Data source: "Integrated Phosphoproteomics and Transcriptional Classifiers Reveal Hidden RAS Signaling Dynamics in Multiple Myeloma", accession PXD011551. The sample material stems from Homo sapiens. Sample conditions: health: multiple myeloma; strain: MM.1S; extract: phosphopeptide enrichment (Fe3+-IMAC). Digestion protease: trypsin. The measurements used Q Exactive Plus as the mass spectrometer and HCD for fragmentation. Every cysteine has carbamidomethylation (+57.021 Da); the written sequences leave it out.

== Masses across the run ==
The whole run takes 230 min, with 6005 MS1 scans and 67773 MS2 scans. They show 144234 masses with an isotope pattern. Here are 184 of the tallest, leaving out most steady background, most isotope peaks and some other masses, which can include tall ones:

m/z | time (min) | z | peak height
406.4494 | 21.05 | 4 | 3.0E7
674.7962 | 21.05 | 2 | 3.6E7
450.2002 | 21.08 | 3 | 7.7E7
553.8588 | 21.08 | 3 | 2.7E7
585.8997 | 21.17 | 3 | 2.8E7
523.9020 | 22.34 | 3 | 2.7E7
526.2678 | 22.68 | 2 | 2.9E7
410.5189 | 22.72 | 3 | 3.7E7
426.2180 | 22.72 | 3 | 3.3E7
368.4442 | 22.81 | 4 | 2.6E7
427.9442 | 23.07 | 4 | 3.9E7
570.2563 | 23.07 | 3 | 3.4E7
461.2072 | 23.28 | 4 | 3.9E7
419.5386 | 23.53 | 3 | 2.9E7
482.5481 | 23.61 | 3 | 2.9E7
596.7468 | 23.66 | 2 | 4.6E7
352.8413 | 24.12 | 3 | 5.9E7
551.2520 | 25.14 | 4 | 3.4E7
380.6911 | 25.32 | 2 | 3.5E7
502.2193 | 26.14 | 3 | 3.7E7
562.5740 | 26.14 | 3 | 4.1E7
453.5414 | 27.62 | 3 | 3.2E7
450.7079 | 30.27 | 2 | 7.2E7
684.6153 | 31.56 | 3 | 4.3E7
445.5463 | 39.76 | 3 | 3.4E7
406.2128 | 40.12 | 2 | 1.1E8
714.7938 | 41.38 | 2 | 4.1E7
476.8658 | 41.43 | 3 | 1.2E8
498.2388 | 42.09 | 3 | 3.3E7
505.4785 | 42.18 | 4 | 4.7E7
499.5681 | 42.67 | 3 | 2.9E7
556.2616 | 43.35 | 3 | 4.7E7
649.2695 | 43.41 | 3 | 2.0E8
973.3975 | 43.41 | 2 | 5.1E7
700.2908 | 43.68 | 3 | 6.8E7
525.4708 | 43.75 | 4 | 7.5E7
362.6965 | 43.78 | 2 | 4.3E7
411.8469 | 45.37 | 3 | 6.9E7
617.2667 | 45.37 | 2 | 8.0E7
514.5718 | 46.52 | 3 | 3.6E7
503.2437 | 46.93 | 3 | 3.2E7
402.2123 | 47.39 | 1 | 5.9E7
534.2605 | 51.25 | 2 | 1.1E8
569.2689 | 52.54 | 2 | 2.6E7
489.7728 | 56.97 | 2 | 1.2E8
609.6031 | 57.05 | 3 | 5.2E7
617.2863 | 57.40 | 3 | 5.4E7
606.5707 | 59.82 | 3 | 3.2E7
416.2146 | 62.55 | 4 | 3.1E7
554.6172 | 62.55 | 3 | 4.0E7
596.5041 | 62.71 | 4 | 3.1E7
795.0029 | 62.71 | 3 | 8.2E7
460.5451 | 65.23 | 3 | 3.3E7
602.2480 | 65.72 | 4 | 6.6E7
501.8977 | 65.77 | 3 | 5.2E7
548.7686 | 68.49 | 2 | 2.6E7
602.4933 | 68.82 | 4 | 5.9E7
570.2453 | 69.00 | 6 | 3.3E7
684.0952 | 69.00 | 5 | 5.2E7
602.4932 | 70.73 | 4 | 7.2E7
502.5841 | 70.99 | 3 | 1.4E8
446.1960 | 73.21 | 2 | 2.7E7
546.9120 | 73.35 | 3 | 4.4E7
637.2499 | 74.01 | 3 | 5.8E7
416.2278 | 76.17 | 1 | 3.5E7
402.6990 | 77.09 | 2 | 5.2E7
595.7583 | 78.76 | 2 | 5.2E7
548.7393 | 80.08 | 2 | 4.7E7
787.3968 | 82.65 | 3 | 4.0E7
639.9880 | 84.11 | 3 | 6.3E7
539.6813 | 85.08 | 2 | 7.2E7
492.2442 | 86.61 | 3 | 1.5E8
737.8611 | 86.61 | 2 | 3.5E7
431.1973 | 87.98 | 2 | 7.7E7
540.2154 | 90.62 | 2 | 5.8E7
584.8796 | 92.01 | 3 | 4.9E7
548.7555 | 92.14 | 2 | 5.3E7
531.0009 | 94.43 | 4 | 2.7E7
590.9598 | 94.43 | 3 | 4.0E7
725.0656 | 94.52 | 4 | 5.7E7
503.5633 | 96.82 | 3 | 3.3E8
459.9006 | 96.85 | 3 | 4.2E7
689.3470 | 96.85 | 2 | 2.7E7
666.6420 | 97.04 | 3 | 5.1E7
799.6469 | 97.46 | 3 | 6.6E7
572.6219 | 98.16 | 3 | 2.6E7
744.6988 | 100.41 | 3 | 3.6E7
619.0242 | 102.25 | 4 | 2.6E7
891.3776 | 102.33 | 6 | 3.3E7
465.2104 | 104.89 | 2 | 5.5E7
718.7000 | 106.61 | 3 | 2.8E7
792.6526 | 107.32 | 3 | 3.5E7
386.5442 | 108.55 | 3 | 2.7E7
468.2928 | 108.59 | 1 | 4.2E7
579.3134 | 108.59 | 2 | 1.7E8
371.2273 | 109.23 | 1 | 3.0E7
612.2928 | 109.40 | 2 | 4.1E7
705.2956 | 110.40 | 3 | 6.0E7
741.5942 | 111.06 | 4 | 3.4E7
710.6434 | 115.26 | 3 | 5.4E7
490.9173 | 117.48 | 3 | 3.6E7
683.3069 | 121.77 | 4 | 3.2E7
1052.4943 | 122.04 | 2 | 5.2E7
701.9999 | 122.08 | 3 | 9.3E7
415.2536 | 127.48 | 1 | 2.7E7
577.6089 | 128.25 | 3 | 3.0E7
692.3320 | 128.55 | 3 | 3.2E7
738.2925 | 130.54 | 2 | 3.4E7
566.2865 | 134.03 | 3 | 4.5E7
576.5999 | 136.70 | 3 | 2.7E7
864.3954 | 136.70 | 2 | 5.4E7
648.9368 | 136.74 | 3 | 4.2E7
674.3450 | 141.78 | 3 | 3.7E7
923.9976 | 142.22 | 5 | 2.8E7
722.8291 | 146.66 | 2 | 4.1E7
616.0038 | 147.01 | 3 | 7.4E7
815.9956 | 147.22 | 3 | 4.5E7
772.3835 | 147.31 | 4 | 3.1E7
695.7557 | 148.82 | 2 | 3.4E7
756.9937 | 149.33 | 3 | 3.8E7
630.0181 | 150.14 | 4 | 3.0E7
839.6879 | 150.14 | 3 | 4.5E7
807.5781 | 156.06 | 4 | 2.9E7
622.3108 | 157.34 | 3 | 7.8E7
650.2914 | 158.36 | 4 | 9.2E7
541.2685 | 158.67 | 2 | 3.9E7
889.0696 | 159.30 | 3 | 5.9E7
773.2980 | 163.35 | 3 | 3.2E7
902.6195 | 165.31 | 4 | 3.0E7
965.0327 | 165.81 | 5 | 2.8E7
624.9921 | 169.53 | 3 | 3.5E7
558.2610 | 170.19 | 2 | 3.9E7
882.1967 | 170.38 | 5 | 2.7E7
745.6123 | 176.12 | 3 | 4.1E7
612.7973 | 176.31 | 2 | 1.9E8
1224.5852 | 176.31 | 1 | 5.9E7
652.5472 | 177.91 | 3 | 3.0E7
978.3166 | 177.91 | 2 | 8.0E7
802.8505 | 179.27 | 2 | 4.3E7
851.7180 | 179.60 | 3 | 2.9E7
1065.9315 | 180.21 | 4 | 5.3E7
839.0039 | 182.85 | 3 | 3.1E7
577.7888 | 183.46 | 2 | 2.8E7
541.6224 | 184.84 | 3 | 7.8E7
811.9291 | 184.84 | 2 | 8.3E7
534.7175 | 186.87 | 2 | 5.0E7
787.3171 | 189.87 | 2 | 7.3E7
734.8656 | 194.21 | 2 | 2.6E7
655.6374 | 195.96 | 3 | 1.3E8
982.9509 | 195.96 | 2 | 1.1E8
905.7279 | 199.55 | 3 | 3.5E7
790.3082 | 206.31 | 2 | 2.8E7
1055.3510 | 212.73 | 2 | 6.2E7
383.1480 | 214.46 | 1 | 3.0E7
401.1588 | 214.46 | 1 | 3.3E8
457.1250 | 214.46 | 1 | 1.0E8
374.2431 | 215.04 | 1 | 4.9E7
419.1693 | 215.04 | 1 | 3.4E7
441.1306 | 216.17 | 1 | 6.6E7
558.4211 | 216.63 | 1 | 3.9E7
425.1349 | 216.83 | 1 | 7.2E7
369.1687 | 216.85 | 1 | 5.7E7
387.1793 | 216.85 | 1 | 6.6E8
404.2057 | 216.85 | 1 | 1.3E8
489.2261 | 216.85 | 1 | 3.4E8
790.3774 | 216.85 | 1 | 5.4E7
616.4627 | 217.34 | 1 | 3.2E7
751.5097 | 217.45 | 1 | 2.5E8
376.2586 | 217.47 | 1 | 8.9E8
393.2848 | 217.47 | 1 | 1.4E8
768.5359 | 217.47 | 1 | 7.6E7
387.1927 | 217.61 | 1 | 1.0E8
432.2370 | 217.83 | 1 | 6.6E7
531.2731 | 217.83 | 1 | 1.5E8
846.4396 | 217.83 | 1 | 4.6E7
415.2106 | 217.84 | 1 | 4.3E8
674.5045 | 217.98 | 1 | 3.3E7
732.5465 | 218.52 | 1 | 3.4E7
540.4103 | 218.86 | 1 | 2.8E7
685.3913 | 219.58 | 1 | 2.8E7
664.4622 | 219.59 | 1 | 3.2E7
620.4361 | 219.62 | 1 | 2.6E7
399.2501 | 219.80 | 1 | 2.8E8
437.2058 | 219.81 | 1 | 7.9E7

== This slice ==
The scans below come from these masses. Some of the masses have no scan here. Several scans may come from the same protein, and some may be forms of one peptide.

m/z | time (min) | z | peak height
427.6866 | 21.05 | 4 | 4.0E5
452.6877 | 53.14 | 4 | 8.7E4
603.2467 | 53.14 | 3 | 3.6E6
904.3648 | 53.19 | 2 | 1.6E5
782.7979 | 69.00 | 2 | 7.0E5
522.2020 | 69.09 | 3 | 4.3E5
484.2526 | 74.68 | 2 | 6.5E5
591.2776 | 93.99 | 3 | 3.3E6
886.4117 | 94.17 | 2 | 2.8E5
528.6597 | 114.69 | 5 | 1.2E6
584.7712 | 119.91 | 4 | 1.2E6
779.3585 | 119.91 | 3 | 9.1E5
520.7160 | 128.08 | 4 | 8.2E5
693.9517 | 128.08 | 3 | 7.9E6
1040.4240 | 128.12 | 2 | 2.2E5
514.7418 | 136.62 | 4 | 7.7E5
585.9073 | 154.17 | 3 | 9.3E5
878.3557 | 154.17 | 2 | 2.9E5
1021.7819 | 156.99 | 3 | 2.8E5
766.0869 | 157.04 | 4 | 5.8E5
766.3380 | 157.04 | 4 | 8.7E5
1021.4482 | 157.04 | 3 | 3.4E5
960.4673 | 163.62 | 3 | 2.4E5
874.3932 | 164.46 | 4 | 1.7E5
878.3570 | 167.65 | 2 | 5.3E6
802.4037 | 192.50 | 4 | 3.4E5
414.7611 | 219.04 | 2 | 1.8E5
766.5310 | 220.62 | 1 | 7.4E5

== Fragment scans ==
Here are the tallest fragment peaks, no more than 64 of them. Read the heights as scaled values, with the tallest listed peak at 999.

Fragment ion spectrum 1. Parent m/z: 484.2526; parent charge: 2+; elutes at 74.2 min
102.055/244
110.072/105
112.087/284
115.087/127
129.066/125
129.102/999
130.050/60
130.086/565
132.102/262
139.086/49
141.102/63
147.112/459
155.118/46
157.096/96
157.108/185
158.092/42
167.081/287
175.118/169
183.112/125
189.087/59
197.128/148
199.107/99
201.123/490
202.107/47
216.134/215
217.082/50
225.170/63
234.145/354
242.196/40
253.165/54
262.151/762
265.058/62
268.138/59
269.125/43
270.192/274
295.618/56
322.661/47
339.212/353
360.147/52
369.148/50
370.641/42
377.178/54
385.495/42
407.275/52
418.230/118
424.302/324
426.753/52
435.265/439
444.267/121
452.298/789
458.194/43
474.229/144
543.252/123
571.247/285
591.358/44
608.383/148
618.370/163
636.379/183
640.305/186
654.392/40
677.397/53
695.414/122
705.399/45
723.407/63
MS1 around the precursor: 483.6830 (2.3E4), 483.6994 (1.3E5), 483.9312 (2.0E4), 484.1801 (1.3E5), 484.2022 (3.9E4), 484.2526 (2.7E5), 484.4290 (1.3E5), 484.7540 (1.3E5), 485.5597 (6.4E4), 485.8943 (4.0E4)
Peak identities:
R-NH3 immonium 112.087
y1-H2O 129.102
y1-NH3 130.086
y1 147.112
y2-H2O 216.134
y2 234.145
a2 242.196
b2-NH3 253.165
b2 270.192
b3-H3PO4 339.212
y4 418.230
parent-H3PO4++ 435.265
b4-H3PO4 452.298
b6-H3PO4 636.379
b7-H3PO4 723.407
Top hit: RLS(+79.97)LPSSK 0.98

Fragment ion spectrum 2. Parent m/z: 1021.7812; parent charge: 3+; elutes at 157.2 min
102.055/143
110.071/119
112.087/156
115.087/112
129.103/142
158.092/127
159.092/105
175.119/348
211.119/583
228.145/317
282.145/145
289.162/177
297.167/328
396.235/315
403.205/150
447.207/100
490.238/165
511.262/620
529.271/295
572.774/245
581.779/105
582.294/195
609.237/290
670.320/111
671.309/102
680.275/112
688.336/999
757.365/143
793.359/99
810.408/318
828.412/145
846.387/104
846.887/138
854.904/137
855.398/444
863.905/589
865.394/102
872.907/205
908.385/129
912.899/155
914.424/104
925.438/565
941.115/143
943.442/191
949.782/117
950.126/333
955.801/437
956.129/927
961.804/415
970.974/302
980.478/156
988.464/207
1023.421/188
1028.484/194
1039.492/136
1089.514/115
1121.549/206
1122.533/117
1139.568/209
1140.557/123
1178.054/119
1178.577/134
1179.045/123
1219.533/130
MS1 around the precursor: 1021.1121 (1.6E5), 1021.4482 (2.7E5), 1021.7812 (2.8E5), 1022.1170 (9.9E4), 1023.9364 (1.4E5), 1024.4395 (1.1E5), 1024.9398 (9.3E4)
Peak identities:
E immonium 102.055
R-NH3 immonium 112.087
y1-NH3 158.092
y1 175.119
b2-NH3 211.119
b2 228.145
internal-PPS 282.145
y3 289.162
b3-H3PO4 297.167
b4-H3PO4 396.235
y4 403.205
y5 490.238
b5-H3PO4 511.262
y12-H3PO4++ 572.774
b6-H3PO4 582.294
b5 609.237
y7-H2O 670.320
y7-NH3 671.309
b6 680.275
y7 688.336
y8-H3PO4 757.365
b7 793.359
b8-H3PO4 810.408
y18-H3PO4++ 863.905
b8 908.385
y18++ 912.899
y19-H3PO4++ 914.424
b9-H3PO4 925.438
y20-H3PO4++ 970.974
parent-H3PO4+++ 988.464
b9 1023.421
y21-H3PO4++ 1028.484
b11-H3PO4 1139.568
y24-H3PO4++ 1178.054
b11-H2O 1219.533
Top hit: ARS(+79.97)VDALDDLTPPSTAESGSRS(+79.97)PTSNGGR with an M+2 precursor 0.90

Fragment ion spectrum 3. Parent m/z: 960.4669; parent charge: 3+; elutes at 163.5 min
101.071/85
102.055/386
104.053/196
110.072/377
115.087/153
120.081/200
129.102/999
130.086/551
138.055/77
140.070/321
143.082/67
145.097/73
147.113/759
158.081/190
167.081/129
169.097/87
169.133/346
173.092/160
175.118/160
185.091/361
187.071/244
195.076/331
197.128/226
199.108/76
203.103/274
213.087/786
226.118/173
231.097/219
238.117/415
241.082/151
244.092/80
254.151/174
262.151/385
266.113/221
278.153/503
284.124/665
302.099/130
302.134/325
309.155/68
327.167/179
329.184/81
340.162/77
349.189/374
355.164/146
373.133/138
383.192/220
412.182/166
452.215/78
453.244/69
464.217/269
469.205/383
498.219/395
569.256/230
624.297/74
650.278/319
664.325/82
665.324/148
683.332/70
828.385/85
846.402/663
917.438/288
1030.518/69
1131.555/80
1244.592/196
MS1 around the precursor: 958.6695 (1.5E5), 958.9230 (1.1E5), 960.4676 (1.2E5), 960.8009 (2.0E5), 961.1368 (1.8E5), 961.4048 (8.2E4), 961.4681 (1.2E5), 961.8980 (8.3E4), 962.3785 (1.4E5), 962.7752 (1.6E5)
Peak identities:
Q immonium 101.071
a1 102.055
M immonium 104.053
internal-AA-CO 115.087
y1-H2O 129.102
y1-NH3 130.086
internal-AA 143.082
internal-TA-CO 145.097
y1 147.113
internal-AP 169.097
internal-PV-CO 169.133
internal-TA 173.092
internal-GE 187.071
internal-PV 197.128
a2 203.103
b2-H2O 213.087
internal-PQ 226.118
b2 231.097
internal-PVG 254.151
y2 278.153
b3-H2O 284.124
internal-GED 302.099
b3 302.134
internal-PQT-H2O 309.155
internal-PQT 327.167
y3 349.189
b4-H2O 355.164
internal-GEDA 373.133
internal-PVGE 383.192
b5-H2O 412.182
y4 464.217
b6-H2O 469.205
internal-PVGED 498.219
internal-PVGEDA 569.256
y6 650.278
b8-H2O 683.332
y8-H2O 828.385
y8 846.402
y9 917.438
y10 1030.518
y11 1131.555
Top hit: ETAAGGLTLKEERS(+79.97)PQTLAPVGEDAMK 0.60; alternatively ETAAGGLT(+79.97)LKEERSPQTLAPVGEDAMK 0.20; alternatively ETAAGGLTLKEERSPQT(+79.97)LAPVGEDAMK 0.10
The fragments leave the site open.

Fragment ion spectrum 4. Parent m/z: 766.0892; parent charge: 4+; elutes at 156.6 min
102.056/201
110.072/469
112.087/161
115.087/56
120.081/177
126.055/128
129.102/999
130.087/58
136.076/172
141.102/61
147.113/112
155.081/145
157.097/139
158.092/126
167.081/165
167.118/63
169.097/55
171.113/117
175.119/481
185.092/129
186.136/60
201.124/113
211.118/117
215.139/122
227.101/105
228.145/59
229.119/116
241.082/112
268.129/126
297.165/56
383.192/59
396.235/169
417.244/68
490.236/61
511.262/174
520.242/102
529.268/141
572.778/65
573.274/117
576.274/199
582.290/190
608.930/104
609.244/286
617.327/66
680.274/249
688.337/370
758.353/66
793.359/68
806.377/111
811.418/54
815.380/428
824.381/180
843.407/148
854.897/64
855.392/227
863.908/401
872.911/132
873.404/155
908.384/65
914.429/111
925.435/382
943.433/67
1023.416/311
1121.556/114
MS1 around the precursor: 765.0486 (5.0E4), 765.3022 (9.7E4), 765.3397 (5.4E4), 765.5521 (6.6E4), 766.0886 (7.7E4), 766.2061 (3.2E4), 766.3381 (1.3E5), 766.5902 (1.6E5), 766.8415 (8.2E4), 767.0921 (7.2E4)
Peak identities:
E immonium 102.056
R-NH3 immonium 112.087
internal-PS-CO 157.097
y1-NH3 158.092
internal-PS-H2O 167.081
y1 175.119
internal-PS 185.092
internal-LD-CO 201.124
b2-NH3 211.118
internal-LT 215.139
b2 228.145
internal-LD 229.119
b3-H3PO4 297.165
internal-TPPS 383.192
b4-H3PO4 396.235
y5 490.236
b5-H3PO4 511.262
y12-H3PO4++ 572.778
y6-H2O 573.274
y18+++ 608.930
b5 609.244
b6 680.274
y7 688.337
b7 793.359
y17-H3PO4++ 815.380
y18-H3PO4++ 863.908
b8 908.384
y19-H3PO4++ 914.429
b9-H3PO4 925.435
b9 1023.416
Top hit: ARS(+79.97)VDALDDLTPPSTAESGSRS(+79.97)PTSNGGR 0.60; alternatively ARS(+79.97)VDALDDLTPPSTAESGS(+79.97)RSPTSNGGR 0.20; alternatively ARS(+79.97)VDALDDLTPPSTAES(+79.97)GSRSPTSNGGR 0.15
The fragments leave the site open.

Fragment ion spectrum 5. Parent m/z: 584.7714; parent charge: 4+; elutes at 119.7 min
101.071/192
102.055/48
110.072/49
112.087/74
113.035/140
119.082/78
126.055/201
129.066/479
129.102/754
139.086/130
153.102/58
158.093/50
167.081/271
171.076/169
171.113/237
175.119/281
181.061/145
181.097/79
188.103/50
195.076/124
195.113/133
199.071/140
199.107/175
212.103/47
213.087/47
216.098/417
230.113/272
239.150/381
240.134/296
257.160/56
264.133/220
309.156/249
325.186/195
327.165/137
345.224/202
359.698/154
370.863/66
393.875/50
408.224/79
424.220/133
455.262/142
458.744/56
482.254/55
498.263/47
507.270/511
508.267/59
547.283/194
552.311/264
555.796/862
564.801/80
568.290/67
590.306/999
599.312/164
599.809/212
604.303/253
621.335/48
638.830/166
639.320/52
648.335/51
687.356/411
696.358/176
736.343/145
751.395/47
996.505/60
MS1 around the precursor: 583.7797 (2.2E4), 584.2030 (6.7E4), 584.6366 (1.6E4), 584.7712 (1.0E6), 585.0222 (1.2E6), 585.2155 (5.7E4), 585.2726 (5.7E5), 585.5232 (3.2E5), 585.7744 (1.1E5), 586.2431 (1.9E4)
Peak identities:
Q immonium 101.071
R-NH3 immonium 112.087
y1-NH3 158.093
y1 175.119
a2 188.103
b2-NH3 199.071
b2 216.098
internal-NPP 309.156
internal-PTQ 327.165
y3 345.224
b8-NH3++ 424.220
internal-PTQK 455.262
y9-H3PO4++ 458.744
y10-H3PO4++ 507.270
internal-PPTQK 552.311
y11-H3PO4++ 555.796
b6 639.320
y14-H3PO4++ 736.343
Top hit: TNPPTQKPPS(+79.97)PPMS(+79.97)GRGTLGR 0.35; alternatively TNPPT(+79.97)QKPPSPPMS(+79.97)GRGTLGR 0.30; alternatively TNPPTQKPPS(+79.97)PPMSGRGT(+79.97)LGR 0.10; alternatively TNPPT(+79.97)QKPPSPPMSGRGT(+79.97)LGR 0.10
The fragments leave the site open.

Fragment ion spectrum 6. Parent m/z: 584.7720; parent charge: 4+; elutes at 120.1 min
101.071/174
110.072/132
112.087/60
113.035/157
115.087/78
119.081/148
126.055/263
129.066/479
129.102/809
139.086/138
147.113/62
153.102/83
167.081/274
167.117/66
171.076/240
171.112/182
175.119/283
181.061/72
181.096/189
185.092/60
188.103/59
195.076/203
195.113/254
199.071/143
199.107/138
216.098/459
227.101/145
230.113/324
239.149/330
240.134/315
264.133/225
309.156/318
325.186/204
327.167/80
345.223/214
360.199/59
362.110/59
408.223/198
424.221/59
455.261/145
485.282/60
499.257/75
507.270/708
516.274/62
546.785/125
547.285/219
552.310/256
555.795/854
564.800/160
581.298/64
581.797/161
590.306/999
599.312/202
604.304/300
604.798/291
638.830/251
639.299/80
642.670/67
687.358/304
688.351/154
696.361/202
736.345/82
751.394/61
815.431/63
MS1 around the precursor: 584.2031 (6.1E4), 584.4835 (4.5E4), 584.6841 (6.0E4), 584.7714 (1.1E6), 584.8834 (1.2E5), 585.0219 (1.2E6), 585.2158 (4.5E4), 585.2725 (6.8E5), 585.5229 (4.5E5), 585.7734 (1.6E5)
Peak identities:
Q immonium 101.071
R-NH3 immonium 112.087
y1 175.119
a2 188.103
b2-NH3 199.071
b2 216.098
internal-NPP 309.156
y3 345.223
internal-PPS(+79.97) 362.110
y5-H2O 485.282
y10-H2O++ 507.270
y10++ 516.274
y11-H2O++ 555.795
y11++ 564.800
y12-H3PO4++ 599.312
y12-H2O++ 639.299
y14-H3PO4++ 696.361
y14-H2O++ 736.345
Top hit: TNPPT(+79.97)QKPPS(+79.97)PPMSGRGTLGR 0.50; alternatively TNPPTQKPPS(+79.97)PPMSGRGT(+79.97)LGR 0.10; alternatively TNPPT(+79.97)QKPPSPPMSGRGT(+79.97)LGR 0.10; alternatively TNPPTQKPPS(+79.97)PPMS(+79.97)GRGTLGR 0.10; alternatively something else 0.20
The fragments leave the site open.

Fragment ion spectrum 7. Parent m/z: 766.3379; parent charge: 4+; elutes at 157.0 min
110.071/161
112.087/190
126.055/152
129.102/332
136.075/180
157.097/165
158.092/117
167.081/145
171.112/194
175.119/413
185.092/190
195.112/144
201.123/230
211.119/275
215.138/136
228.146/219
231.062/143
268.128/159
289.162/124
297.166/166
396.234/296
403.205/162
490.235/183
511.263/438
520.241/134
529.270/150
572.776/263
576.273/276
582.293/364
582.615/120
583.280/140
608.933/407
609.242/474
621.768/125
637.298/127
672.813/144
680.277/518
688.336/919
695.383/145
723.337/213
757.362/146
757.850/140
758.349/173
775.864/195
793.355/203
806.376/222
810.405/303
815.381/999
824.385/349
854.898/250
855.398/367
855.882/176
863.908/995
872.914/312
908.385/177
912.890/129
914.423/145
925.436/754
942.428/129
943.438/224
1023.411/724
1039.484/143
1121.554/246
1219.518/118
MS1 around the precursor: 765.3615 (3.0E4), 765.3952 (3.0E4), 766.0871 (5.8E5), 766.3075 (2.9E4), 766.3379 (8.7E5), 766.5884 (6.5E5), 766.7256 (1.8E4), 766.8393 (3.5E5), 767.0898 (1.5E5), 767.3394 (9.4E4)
Peak identities:
R-NH3 immonium 112.087
internal-PS-CO 157.097
y1-NH3 158.092
internal-PS-H2O 167.081
y1 175.119
internal-PS 185.092
internal-PP 195.112
b2-NH3 211.119
internal-LT 215.138
b2 228.146
internal-DD 231.062
y3 289.162
b3-H3PO4 297.166
b4-H3PO4 396.234
y4 403.205
y5 490.235
b5-H3PO4 511.263
y12-H3PO4++ 572.776
b6-H3PO4 582.293
y18+++ 608.933
b5 609.242
y12++ 621.768
y13-H3PO4++ 637.298
y14-H3PO4++ 672.813
b6 680.277
y7 688.336
b7-H3PO4 695.383
y15-H3PO4++ 723.337
y8-H3PO4 757.362
b7 793.355
b8-H3PO4 810.405
y17-H3PO4++ 815.381
y18-H3PO4++ 863.908
b8 908.385
y18++ 912.890
y19-H3PO4++ 914.423
b9-H3PO4 925.436
b9 1023.411
Top hit: ARS(+79.97)VDALDDLTPPSTAESGSRS(+79.97)PTSNGGR with an M+1 precursor 0.85; alternatively ARS(+79.97)VDALDDLTPPSTAESGS(+79.97)RSPTSNGGR with an M+1 precursor 0.10
The fragments leave the site open.

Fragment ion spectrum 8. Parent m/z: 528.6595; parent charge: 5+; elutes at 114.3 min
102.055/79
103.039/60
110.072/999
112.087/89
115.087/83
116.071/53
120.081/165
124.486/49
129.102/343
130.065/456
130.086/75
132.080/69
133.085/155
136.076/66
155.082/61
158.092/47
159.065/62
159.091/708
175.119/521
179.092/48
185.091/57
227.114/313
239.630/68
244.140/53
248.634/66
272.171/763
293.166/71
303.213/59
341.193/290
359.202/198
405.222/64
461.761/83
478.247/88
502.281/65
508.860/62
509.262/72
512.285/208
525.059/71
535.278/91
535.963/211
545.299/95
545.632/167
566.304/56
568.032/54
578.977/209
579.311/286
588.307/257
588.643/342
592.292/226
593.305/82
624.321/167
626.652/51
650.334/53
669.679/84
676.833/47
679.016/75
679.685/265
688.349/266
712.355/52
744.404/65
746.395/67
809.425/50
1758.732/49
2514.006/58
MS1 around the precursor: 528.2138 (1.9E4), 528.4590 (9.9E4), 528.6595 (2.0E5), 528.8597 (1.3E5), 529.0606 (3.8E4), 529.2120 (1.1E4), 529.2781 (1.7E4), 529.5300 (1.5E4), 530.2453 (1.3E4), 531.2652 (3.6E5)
Peak identities:
E immonium 102.055
H immonium 110.072
R-NH3 immonium 112.087
internal-GP 155.082
y1-NH3 158.092
W immonium 159.091
y1 175.119
internal-PS 185.091
b2-NH3 227.114
y4-H3PO4++ 239.630
b2 244.140
y2 272.171
b3 341.193
b8++ 405.222
b9++ 461.761
y4-H3PO4 478.247
b14+++ 502.281
parent-H3PO4^5 508.860
b10++ 512.285
parent-NH3^5 525.059
y5-H3PO4 535.278
b15+++ 545.299
b15+++ iso1 545.632
internal-PSRGPA 566.304
b16+++ 588.307
b16+++ iso1 588.643
y6-H3PO4 592.292
b6-NH3 624.321
b17+++ 650.334
b19+++ 688.349
b14-NH3++ 744.404
b8 809.425
Top hit: SRPSRGPALTPIRDEEWGGHS(+79.97)PR with an M+1 precursor 0.98

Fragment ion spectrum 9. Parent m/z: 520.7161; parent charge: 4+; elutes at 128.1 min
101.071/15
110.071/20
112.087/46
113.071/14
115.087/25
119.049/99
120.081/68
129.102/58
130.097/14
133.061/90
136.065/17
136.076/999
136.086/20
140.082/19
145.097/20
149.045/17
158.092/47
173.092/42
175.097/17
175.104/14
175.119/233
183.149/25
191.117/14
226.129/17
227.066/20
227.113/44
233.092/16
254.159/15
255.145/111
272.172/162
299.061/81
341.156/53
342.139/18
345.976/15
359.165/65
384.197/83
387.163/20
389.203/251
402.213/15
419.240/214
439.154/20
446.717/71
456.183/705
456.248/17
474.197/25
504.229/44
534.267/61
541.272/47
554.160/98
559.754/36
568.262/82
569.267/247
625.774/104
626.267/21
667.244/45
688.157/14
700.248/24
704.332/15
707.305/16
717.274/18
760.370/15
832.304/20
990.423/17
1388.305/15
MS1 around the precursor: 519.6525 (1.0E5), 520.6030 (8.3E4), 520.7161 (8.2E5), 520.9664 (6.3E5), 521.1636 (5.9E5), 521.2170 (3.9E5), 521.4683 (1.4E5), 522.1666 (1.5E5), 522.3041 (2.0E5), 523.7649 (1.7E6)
Peak identities:
Q immonium 101.071
R-NH3 immonium 112.087
F immonium 120.081
Y immonium 136.076
y1-NH3 158.092
y1 175.119
b2-H3PO4 226.129
y2-H2O 254.159
y2-NH3 255.145
y2 272.172
b3-H3PO4 341.156
internal-DSR 359.165
internal-RDD 387.163
y6++ 389.203
y3-NH3 402.213
y3 419.240
y7++ 446.717
b4-H3PO4 456.183
internal-DDSR 474.197
y8++ 504.229
y4 534.267
b4 554.160
y9++ 568.262
b5-H3PO4 569.267
y10++ 625.774
b5 667.244
y11++ 707.305
y6-NH3 760.370
y8-NH3 990.423
Top hit: S(+79.97)RDDLYDQDDSRDFPR 0.99

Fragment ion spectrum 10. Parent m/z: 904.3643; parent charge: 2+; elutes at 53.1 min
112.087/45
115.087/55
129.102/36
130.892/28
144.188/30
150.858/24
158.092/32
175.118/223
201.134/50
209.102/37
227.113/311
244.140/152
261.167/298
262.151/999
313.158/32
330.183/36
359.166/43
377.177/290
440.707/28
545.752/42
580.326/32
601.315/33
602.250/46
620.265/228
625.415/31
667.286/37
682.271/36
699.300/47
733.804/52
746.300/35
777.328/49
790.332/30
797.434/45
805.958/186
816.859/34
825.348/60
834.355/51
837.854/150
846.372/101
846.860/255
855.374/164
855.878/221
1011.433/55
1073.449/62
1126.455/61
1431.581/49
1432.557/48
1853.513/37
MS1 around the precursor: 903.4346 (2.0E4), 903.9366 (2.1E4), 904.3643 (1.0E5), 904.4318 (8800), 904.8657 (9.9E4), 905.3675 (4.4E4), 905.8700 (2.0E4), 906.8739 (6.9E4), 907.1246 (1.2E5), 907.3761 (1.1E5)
Peak identities:
R-NH3 immonium 112.087
y1-NH3 158.092
y1 175.118
b2-NH3 227.113
b2 244.140
y2 262.151
b3-H3PO4 313.158
y3-H2O 359.166
y3 377.177
b9-H3PO4++ 545.752
y5-H2O 602.250
y5 620.265
b11-H3PO4++ 667.286
b5 682.271
y11++ 699.300
y12-H3PO4++ 733.804
parent-H3PO4++ 855.374
parent-H3PO4++ iso1 855.878
y8 1011.433
b8 1073.449
y9 1126.455
b11 1431.581
Top hit: SRS(+79.97)RDDLYDQDDSR 0.85; alternatively S(+79.97)RSRDDLYDQDDSR 0.10
The fragments leave the site open.

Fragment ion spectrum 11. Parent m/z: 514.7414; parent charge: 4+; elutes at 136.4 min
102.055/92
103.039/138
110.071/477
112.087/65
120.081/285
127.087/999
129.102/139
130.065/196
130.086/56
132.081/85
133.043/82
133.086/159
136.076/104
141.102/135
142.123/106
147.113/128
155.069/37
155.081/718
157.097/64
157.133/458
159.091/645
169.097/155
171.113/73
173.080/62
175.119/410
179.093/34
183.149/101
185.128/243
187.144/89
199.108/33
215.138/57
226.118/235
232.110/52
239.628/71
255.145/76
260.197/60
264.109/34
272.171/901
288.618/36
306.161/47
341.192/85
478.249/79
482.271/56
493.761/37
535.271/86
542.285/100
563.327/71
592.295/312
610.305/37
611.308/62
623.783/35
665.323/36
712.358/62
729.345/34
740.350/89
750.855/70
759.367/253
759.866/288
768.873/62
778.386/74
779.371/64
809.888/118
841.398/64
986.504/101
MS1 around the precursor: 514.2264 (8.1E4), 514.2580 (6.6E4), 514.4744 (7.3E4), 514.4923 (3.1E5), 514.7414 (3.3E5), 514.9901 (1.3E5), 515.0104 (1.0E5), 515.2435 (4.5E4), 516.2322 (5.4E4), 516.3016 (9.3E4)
Peak identities:
E immonium 102.055
H immonium 110.071
R-NH3 immonium 112.087
a2 127.087
internal-PA-CO 141.102
b2 155.081
internal-AL-CO 157.133
W immonium 159.091
internal-PA 169.097
internal-TP-CO 171.113
y1 175.119
internal-AL 185.128
internal-LT-CO 187.144
internal-TP 199.108
internal-LT 215.138
b3 226.118
y4-H3PO4++ 239.628
y2-NH3 255.145
y2 272.171
y4++ 288.618
y3-H3PO4 341.192
y4-H3PO4 478.249
internal-PIRD 482.271
y5-H3PO4 535.271
y6-H3PO4 592.295
y13-H3PO4++ 759.367
y13-H3PO4++ iso1 759.866
y14-H3PO4++ 809.888
Top hit: GPALTPIRDEEWGGHS(+79.97)PR with an M+1 precursor 0.80; alternatively something else 0.20

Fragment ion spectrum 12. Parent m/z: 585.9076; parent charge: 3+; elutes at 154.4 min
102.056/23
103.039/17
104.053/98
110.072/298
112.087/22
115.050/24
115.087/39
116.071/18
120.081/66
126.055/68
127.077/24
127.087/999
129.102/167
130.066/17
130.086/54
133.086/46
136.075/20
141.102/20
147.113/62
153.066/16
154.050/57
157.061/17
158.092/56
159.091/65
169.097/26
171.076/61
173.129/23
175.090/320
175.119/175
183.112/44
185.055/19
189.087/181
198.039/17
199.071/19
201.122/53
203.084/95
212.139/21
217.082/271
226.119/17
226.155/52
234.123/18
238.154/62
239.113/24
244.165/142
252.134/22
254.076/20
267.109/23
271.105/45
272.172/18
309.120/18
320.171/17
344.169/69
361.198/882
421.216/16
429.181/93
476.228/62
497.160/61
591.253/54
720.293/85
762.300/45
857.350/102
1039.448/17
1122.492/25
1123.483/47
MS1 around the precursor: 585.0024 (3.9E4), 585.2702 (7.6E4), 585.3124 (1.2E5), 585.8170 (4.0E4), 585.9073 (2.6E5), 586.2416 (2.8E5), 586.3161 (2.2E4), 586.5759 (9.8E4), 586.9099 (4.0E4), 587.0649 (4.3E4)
Peak identities:
E immonium 102.056
M immonium 104.053
H immonium 110.072
R-NH3 immonium 112.087
y1-NH3 158.092
W immonium 159.091
internal-VT-CO 173.129
a2 175.090
y1 175.119
internal-VT-H2O 183.112
internal-SE-CO 189.087
internal-SE-H2O 199.071
internal-VT 201.122
b2 203.084
internal-SE 217.082
internal-HE-CO 239.113
internal-HE 267.109
y2-NH3 344.169
y2 361.198
y6++ 429.181
y3 476.228
internal-EVTS(+79.97) 497.160
y4 591.253
y5 720.293
y6 857.350
Top hit: AMSEVTS(+79.97)LHEDDWR 0.50; alternatively AMS(+79.97)EVTSLHEDDWR 0.25; alternatively AMSEVT(+79.97)SLHEDDWR 0.20
The fragments leave the site open.

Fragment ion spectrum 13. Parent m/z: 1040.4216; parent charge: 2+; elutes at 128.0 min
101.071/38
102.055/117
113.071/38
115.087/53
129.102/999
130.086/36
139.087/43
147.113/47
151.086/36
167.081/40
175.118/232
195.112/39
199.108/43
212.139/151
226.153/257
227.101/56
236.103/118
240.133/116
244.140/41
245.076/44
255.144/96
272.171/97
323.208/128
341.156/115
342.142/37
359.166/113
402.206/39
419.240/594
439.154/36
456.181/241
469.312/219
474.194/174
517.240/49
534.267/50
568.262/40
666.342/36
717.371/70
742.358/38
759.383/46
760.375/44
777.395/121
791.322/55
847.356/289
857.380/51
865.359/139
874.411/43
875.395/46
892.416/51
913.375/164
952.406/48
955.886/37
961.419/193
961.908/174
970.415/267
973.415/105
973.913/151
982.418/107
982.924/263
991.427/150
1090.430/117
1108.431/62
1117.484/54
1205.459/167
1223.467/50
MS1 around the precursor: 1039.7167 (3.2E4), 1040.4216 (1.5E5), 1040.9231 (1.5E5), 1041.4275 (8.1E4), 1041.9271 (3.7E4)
The same neutral mass as scan 9, at another charge and at about the same time. Shared peaks include that scan's y1, y2, y3, y4 and y9++.
Peak identities:
Q immonium 101.071
y1 175.118
y2-NH3 255.144
y2 272.171
b3-H3PO4 341.156
internal-DSR 359.166
y3-NH3 402.206
y3 419.240
b4-H3PO4 456.181
internal-DDSR 474.194
y4-NH3 517.240
y4 534.267
y9++ 568.262
y6-H2O 759.383
y6-NH3 760.375
y6 777.395
b7-H3PO4 847.356
y7-H2O 874.411
y7-NH3 875.395
y7 892.416
parent-H3PO4++ 991.427
b9-H3PO4 1090.430
y9-H2O 1117.484
b10-H3PO4 1205.459
Top hit: S(+79.97)RDDLYDQDDSRDFPR 0.90; alternatively SRDDLYDQDDS(+79.97)RDFPR 0.05
The fragments leave the site open.

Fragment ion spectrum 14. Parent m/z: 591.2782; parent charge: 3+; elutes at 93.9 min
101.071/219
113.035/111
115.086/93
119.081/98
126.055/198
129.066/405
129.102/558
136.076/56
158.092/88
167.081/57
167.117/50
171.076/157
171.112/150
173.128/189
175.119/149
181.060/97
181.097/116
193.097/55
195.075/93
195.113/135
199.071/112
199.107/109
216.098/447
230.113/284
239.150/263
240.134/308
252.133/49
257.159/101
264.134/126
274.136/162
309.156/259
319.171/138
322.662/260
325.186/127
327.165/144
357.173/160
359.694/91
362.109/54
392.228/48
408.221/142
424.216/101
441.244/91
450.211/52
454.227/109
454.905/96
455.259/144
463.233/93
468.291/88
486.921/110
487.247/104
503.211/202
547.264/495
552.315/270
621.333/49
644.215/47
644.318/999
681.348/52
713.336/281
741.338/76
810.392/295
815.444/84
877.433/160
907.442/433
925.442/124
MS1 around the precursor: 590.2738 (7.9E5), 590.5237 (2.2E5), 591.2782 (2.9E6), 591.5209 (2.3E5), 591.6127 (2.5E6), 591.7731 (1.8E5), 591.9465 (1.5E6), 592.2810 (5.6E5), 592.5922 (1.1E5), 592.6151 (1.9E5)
Peak identities:
Q immonium 101.071
y1-NH3 158.092
internal-PP-CO 167.117
internal-PT-CO 171.112
y1 175.119
internal-PT-H2O 181.097
internal-PP 195.113
b2-NH3 199.071
internal-PT 199.107
b2 216.098
internal-TQ 230.113
internal-QK 257.159
y5++ 274.136
internal-NPP 309.156
y3 319.171
y6++ 322.662
internal-PTQ 327.165
y7-H3PO4++ 357.173
internal-PPS(+79.97) 362.109
b8-NH3++ 424.216
y4 450.211
y9-H3PO4++ 454.227
internal-PTQK 455.259
y9++ 503.211
y5 547.264
internal-PPTQK 552.315
y6 644.318
y13-H3PO4++ 681.348
y7-H3PO4 713.336
y8-H3PO4 810.392
y9-H3PO4 907.442
Top hit: TNPPTQKPPS(+79.97)PPMSGR 0.99

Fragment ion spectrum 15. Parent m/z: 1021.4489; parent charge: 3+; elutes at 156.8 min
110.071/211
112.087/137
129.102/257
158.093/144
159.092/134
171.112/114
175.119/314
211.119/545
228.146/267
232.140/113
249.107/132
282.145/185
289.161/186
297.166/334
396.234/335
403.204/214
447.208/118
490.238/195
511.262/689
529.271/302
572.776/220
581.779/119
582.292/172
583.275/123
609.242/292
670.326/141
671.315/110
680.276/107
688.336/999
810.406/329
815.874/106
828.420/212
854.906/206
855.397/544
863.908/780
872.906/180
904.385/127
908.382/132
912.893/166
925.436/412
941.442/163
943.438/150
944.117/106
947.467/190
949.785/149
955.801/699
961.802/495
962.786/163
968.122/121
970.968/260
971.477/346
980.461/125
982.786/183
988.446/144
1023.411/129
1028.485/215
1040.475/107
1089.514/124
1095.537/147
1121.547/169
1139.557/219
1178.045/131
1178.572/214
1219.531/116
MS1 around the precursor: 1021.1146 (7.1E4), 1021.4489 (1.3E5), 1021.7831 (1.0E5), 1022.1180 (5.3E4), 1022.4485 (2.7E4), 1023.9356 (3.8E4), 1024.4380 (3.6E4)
Peak identities:
R-NH3 immonium 112.087
y1-NH3 158.093
y1 175.119
b2-NH3 211.119
b2 228.146
y2 232.140
internal-PPS 282.145
y3 289.161
b3-H3PO4 297.166
b4-H3PO4 396.234
y4 403.204
y5 490.238
b5-H3PO4 511.262
y12-H3PO4++ 572.776
b6-H3PO4 582.292
internal-PPSTAE 583.275
b5 609.242
y7-H2O 670.326
y7-NH3 671.315
b6 680.276
y7 688.336
b8-H3PO4 810.406
y18-H3PO4++ 863.908
y18-NH3++ 904.385
b8 908.382
y18++ 912.893
b9-H3PO4 925.436
y20-H3PO4++ 970.968
y20-H3PO4++ iso1 971.477
parent-H3PO4+++ 988.446
b9 1023.411
y21-H3PO4++ 1028.485
b11-H3PO4 1139.557
y24-H3PO4++ 1178.045
b11-H2O 1219.531
Top hit: ARS(+79.97)VDALDDLTPPSTAESGSRS(+79.97)PTSNGGR with an M+1 precursor 0.80; alternatively ARS(+79.97)VDALDDLTPPS(+79.97)TAESGSRSPTSNGGR with an M+1 precursor 0.05; alternatively ARS(+79.97)VDALDDLTPPSTAES(+79.97)GSRSPTSNGGR with an M+1 precursor 0.05
The fragments leave the site open.

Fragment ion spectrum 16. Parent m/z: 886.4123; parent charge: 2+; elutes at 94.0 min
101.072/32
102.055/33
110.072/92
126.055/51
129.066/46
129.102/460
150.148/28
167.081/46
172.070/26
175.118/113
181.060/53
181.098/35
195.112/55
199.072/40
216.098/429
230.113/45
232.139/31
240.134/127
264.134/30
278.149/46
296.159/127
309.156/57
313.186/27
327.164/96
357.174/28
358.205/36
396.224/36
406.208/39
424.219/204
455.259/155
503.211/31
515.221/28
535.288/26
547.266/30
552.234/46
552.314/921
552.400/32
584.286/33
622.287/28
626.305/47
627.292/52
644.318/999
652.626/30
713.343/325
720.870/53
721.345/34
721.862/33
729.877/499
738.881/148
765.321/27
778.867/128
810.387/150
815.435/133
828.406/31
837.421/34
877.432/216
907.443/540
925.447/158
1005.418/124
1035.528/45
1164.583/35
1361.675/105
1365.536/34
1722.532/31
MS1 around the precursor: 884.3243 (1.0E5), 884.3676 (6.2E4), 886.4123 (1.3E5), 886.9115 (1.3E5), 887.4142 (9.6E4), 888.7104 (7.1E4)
The same neutral mass as scan 14, at another charge and at about the same time. The peaks in common include that scan's b2, y1, y5, y6 and y9++.
Peak identities:
Q immonium 101.072
y1 175.118
internal-PP 195.112
b2-NH3 199.072
b2 216.098
internal-TQ 230.113
y2 232.139
internal-PPT-H2O 278.149
internal-PPT 296.159
internal-NPP 309.156
internal-PTQ 327.164
internal-TQK 358.205
b8-NH3++ 424.219
internal-PTQK 455.259
y9++ 503.211
y5 547.266
internal-PPTQK 552.314
b6-NH3 622.287
y6-H2O 626.305
y6-NH3 627.292
y6 644.318
y7-H3PO4 713.343
b14-H3PO4++ 721.862
y14-H3PO4++ 729.877
y14++ 778.867
y8-H3PO4 810.387
parent-H3PO4++ 837.421
y9-H3PO4 907.443
y9 1005.418
y10-H3PO4 1035.528
Top hit: TNPPTQKPPS(+79.97)PPMSGR 0.99

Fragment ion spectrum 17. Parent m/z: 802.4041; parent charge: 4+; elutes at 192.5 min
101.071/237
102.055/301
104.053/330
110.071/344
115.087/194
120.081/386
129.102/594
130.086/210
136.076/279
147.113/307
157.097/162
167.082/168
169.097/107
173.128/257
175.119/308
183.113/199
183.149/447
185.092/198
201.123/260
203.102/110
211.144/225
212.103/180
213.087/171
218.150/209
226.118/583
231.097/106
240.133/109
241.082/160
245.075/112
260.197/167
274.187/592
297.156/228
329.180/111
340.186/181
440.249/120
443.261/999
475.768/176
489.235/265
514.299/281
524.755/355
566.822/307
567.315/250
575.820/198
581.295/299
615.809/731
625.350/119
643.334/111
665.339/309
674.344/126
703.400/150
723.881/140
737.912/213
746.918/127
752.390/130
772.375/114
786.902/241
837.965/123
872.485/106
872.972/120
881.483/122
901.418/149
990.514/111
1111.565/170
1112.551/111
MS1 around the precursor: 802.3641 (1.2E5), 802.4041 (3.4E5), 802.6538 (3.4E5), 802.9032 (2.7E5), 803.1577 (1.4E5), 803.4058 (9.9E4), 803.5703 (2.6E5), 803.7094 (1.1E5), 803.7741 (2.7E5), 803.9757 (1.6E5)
Peak identities:
Q immonium 101.071
E immonium 102.055
M immonium 104.053
y1-H2O 129.102
y1-NH3 130.086
y1 147.113
internal-VG 157.097
internal-SP-H2O 167.082
internal-AP 169.097
internal-PL-CO 183.149
internal-SP 185.092
y2-NH3 201.123
internal-PL 211.144
y2 218.150
internal-PQ 226.118
internal-APQ 297.156
y3-NH3 329.180
internal-PLE 340.186
b8-H3PO4++ 440.249
y4 443.261
b9-H3PO4++ 475.768
b8++ 489.235
y5 514.299
b9++ 524.755
b11-H3PO4++ 575.820
b10++ 581.295
b11-H2O++ 615.809
b12-H3PO4++ 625.350
y6 643.334
b12-H2O++ 665.339
b12++ 674.344
b14-H3PO4++ 703.400
b13++ 723.881
b15-H3PO4++ 746.918
b14++ 752.390
y7 772.375
b15-H2O++ 786.902
y8 901.418
y10 1111.565
Top hit: RRLS(+79.97)AQGQAISVVGSLSSMSPLEEEAPQAK 0.99

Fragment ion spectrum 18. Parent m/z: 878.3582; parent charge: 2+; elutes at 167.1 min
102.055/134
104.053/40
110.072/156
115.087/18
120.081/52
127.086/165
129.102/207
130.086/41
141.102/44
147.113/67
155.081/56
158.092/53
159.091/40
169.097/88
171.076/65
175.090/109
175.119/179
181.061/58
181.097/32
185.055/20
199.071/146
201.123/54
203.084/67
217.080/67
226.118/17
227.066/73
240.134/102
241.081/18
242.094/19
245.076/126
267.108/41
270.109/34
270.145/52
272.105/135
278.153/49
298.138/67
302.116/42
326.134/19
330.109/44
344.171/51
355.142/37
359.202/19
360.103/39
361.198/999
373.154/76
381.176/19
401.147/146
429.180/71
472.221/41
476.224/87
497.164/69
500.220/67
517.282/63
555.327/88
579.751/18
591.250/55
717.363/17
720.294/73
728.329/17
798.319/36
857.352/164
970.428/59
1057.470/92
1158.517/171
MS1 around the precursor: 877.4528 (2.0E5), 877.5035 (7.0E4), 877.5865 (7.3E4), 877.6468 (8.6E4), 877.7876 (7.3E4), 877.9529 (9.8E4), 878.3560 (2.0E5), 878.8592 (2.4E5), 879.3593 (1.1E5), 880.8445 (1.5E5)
Peak identities:
E immonium 102.055
M immonium 104.053
H immonium 110.072
y1-NH3 158.092
W immonium 159.091
a2 175.090
y1 175.119
internal-VT 201.123
b2 203.084
internal-ED-CO 217.080
internal-ED-H2O 227.066
internal-ED 245.076
internal-HE 267.108
b3-H3PO4 272.105
y2-NH3 344.171
internal-EDD 360.103
y2 361.198
b4-H3PO4 401.147
y3 476.224
internal-S(+79.97)EVT 497.164
b5-H3PO4 500.220
y4 591.250
y5 720.294
y12-H3PO4++ 728.329
y6 857.352
y7 970.428
y8 1057.470
y9 1158.517
Top hit: AMS(+79.97)EVTSLHEDDWR 0.99

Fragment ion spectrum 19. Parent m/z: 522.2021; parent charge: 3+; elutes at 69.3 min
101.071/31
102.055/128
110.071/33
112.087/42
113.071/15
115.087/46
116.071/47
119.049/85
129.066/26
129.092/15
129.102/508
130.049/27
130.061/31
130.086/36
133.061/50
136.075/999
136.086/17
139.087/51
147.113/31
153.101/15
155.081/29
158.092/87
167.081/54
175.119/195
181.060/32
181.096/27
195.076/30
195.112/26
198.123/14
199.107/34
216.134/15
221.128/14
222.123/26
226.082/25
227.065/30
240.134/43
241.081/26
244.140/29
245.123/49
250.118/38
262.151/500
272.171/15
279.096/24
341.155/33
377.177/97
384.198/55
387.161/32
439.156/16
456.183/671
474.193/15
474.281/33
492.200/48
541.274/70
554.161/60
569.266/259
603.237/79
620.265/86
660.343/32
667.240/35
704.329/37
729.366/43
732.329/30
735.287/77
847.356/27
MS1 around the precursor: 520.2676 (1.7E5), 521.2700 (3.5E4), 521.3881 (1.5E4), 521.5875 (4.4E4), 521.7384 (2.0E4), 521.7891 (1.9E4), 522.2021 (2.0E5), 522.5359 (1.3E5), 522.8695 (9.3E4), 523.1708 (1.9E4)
Relative to scan 10, the neutral mass is about 243.13 Da lighter. The peaks in common include scan 10's y1, y2, y3 and y5.
Peak identities:
Q immonium 101.071
R-NH3 immonium 112.087
Y immonium 136.075
y1-NH3 158.092
y1 175.119
y2-H2O 244.140
y2-NH3 245.123
y2 262.151
internal-YD 279.096
b3-H3PO4 341.155
y3 377.177
internal-RDD 387.161
b4-H3PO4 456.183
y4-H2O 474.193
y4 492.200
b4 554.161
b5-H3PO4 569.266
y5-NH3 603.237
y5 620.265
b5 667.240
b6-H3PO4 732.329
y6 735.287
b7-H3PO4 847.356
Top hit: S(+79.97)RDDLYDQDDSR 0.99

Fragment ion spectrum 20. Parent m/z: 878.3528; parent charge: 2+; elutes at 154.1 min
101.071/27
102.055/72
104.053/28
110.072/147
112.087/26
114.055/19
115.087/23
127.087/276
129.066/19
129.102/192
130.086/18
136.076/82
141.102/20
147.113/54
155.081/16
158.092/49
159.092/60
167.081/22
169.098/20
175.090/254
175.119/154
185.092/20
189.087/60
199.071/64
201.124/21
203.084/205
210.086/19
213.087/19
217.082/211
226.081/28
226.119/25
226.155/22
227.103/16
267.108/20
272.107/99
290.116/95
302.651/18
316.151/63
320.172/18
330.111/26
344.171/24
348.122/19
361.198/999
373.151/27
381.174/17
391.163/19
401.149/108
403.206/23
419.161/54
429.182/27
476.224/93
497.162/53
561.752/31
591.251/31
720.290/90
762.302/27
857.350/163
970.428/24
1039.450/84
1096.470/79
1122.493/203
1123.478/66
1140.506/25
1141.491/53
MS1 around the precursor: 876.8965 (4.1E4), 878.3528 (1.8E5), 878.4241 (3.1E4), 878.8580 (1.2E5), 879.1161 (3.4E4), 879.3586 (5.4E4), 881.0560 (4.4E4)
Same precursor as scan 18, but 13 min earlier. A modification may sit on another residue here, which would move the fragments between the two sites. Recurring here: that scan's b2, y1, y2, y3, y4, y5, y6 and y7.
Peak identities:
E immonium 102.055
M immonium 104.053
H immonium 110.072
R-NH3 immonium 112.087
y1-NH3 158.092
W immonium 159.092
a2 175.090
y1 175.119
internal-SE-CO 189.087
internal-SE-H2O 199.071
internal-VT 201.124
b2 203.084
internal-SE 217.082
internal-HE 267.108
b3-H2O 272.107
b3 290.116
internal-SEV 316.151
internal-MSE-H2O 330.111
y2-NH3 344.171
internal-MSE 348.122
y2 361.198
a4 391.163
b4-H2O 401.149
b4 419.161
y3 476.224
internal-EVTS(+79.97) 497.162
y4 591.251
y5 720.290
y6 857.350
y7 970.428
y8-H3PO4 1039.450
y9-H3PO4 1140.506
Top hit: AMSEVTS(+79.97)LHEDDWR 0.90; alternatively AMSEVT(+79.97)SLHEDDWR 0.10
The fragments leave the site open.

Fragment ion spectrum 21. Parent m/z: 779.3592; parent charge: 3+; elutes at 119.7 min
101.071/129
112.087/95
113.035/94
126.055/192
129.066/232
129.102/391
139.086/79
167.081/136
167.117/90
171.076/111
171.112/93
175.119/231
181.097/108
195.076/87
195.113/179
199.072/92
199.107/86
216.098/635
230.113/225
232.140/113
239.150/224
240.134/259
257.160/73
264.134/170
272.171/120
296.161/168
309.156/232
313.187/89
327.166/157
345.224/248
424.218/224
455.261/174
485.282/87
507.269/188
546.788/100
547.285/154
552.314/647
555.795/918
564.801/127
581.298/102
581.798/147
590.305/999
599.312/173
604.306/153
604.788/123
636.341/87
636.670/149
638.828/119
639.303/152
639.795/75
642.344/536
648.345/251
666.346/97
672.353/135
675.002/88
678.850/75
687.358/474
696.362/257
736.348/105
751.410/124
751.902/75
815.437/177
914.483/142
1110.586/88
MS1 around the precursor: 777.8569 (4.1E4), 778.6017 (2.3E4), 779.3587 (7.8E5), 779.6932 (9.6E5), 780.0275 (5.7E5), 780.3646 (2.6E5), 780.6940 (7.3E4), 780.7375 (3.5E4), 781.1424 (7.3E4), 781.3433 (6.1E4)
Peak identities:
Q immonium 101.071
R-NH3 immonium 112.087
y1 175.119
b2-NH3 199.072
b2 216.098
y2 232.140
internal-PPT 296.161
internal-NPP 309.156
internal-PTQ 327.166
y3 345.224
b8-NH3++ 424.218
internal-PTQK 455.261
y5-H3PO4 485.282
y10-H3PO4++ 507.269
internal-PPTQK 552.314
y11-H3PO4++ 555.795
y11++ 604.788
b6 639.303
y14-H3PO4++ 736.348
y11-H3PO4 1110.586
Top hit: TNPPTQKPPS(+79.97)PPMSGRGT(+79.97)LGR 0.40; alternatively TNPPTQKPPS(+79.97)PPMS(+79.97)GRGTLGR 0.20; alternatively TNPPT(+79.97)QKPPSPPMSGRGT(+79.97)LGR 0.15; alternatively TNPPT(+79.97)QKPPSPPMS(+79.97)GRGTLGR 0.10
The fragments leave the site open.

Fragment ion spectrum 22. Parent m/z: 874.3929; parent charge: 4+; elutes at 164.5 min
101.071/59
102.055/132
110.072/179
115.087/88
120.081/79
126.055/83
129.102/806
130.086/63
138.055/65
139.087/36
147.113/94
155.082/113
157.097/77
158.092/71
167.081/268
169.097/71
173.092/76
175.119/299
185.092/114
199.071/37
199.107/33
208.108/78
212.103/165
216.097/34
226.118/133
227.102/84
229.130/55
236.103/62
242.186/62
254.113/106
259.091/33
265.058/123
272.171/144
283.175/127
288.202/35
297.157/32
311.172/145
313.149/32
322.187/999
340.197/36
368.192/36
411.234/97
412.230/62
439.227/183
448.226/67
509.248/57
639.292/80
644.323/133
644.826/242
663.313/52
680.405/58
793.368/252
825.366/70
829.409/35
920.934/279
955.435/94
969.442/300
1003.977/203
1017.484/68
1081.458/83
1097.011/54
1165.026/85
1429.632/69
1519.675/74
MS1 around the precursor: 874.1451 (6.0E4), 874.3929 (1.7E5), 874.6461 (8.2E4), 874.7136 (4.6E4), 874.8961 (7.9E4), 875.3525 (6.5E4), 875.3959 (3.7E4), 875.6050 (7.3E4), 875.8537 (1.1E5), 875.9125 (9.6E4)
Peak identities:
E immonium 102.055
F immonium 120.081
y1-NH3 158.092
y1 175.119
internal-PGG 212.103
internal-GAP 226.118
b2 242.186
internal-KPG 283.175
internal-PGGV 311.172
internal-GAPS 313.149
y2 322.187
internal-KPGG 340.197
internal-PGGVG 368.192
internal-PSAR 412.230
internal-PGGVGA 439.227
y5 639.292
b8 680.405
y14++ 793.368
y17++ 920.934
y18-H3PO4++ 955.435
y19-H3PO4++ 1003.977
y9 1081.458
y13 1429.632
Top hit: LKPGGVGAPSSSS(+79.97)PSPS(+79.97)PSARPGPPPSEEAMDFR with an M+1 precursor 0.30; alternatively LKPGGVGAPSSSSPS(+79.97)PS(+79.97)PSARPGPPPSEEAMDFR with an M+1 precursor 0.25; alternatively LKPGGVGAPS(+79.97)SSSPSPS(+79.97)PSARPGPPPSEEAMDFR with an M+1 precursor 0.10; alternatively LKPGGVGAPSSS(+79.97)SPSPS(+79.97)PSARPGPPPSEEAMDFR with an M+1 precursor 0.10; alternatively something else 0.25
The fragments leave the site open.

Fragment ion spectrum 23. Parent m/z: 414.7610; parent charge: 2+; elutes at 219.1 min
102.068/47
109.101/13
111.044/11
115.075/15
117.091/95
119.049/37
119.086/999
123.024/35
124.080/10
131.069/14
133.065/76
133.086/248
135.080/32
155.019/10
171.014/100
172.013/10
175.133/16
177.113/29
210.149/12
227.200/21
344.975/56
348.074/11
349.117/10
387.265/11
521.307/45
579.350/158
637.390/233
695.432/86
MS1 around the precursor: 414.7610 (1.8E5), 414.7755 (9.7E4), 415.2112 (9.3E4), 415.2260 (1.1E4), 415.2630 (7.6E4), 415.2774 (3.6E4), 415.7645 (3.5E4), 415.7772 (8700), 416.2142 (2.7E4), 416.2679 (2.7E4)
Peak identities: no assignments
Top hit: none found

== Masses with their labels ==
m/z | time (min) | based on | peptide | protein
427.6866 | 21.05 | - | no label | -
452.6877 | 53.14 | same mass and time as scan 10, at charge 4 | SRS(+79.97)RDDLYDQDDSR (site uncertain) | LSR
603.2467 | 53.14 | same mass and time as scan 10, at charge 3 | SRS(+79.97)RDDLYDQDDSR (site uncertain) | LSR
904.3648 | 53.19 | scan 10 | SRS(+79.97)RDDLYDQDDSR (site uncertain) | LSR
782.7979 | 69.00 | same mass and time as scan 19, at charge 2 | S(+79.97)RDDLYDQDDSR | LSR
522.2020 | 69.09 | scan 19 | S(+79.97)RDDLYDQDDSR | LSR
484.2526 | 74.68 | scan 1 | RLS(+79.97)LPSSK | HJURP
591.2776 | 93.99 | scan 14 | TNPPTQKPPS(+79.97)PPMSGR | ABI1
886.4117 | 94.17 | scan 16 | TNPPTQKPPS(+79.97)PPMSGR | ABI1
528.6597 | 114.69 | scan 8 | SRPSRGPALTPIRDEEWGGHS(+79.97)PR with an M+1 precursor | LSR
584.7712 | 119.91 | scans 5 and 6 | TNPPT(+79.97)QKPPS(+79.97)PPMSGRGTLGR (only a guess) | ABI1, if the peptide is right
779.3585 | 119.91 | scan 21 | TNPPTQKPPS(+79.97)PPMSGRGT(+79.97)LGR (site uncertain) | ABI1
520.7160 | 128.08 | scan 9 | S(+79.97)RDDLYDQDDSRDFPR | LSR
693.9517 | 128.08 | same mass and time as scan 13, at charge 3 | S(+79.97)RDDLYDQDDSRDFPR (site uncertain) | LSR
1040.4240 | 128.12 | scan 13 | S(+79.97)RDDLYDQDDSRDFPR (site uncertain) | LSR
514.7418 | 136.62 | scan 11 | GPALTPIRDEEWGGHS(+79.97)PR with an M+1 precursor (uncertain) | LSR, if the peptide is right
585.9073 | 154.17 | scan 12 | AMSEVTS(+79.97)LHEDDWR (site uncertain) | LSR
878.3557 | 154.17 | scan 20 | AMSEVTS(+79.97)LHEDDWR (site uncertain) | LSR
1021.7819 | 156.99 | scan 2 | ARS(+79.97)VDALDDLTPPSTAESGSRS(+79.97)PTSNGGR with an M+2 precursor | LSR
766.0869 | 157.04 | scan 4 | ARS(+79.97)VDALDDLTPPSTAESGSRS(+79.97)PTSNGGR (site uncertain) | LSR
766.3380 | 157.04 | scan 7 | ARS(+79.97)VDALDDLTPPSTAESGSRS(+79.97)PTSNGGR with an M+1 precursor (site uncertain) | LSR
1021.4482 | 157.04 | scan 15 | ARS(+79.97)VDALDDLTPPSTAESGSRS(+79.97)PTSNGGR with an M+1 precursor (site uncertain) | LSR
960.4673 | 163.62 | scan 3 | ETAAGGLTLKEERS(+79.97)PQTLAPVGEDAMK (site uncertain) | SYMPK
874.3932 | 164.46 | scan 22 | LKPGGVGAPSSSS(+79.97)PSPS(+79.97)PSARPGPPPSEEAMDFR with an M+1 precursor (only a guess) | SYMPK, if the peptide is right
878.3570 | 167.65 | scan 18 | AMS(+79.97)EVTSLHEDDWR | LSR
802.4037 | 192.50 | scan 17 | RRLS(+79.97)AQGQAISVVGSLSSMSPLEEEAPQAK | SYMPK
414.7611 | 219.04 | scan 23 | no label | -
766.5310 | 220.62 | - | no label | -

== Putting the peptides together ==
- Scans 2, 4, 7, 8, 9, 10, 12, 13, 15, 18, 19 and 20: 6 peptides of Lipolysis-stimulated lipoprotein receptor (LSR, Q86X29). These scans cover residues 430-466, 491-519 and 528-545 of its 649 residues. Scan 11 may belong here too.
- Scans 3 and 17: 2 peptides of Symplekin (SYMPK, Q92797). These scans cover residues 491-520 and 1230-1256 of its 1274 residues. Scan 22 may belong here too.
- Scans 5, 14, 16 and 21: 2 peptides of Abl interactor 1 (ABI1, Q8IZP0). These scans cover residues 174-194 of its 508 residues. Scan 6 may belong here too.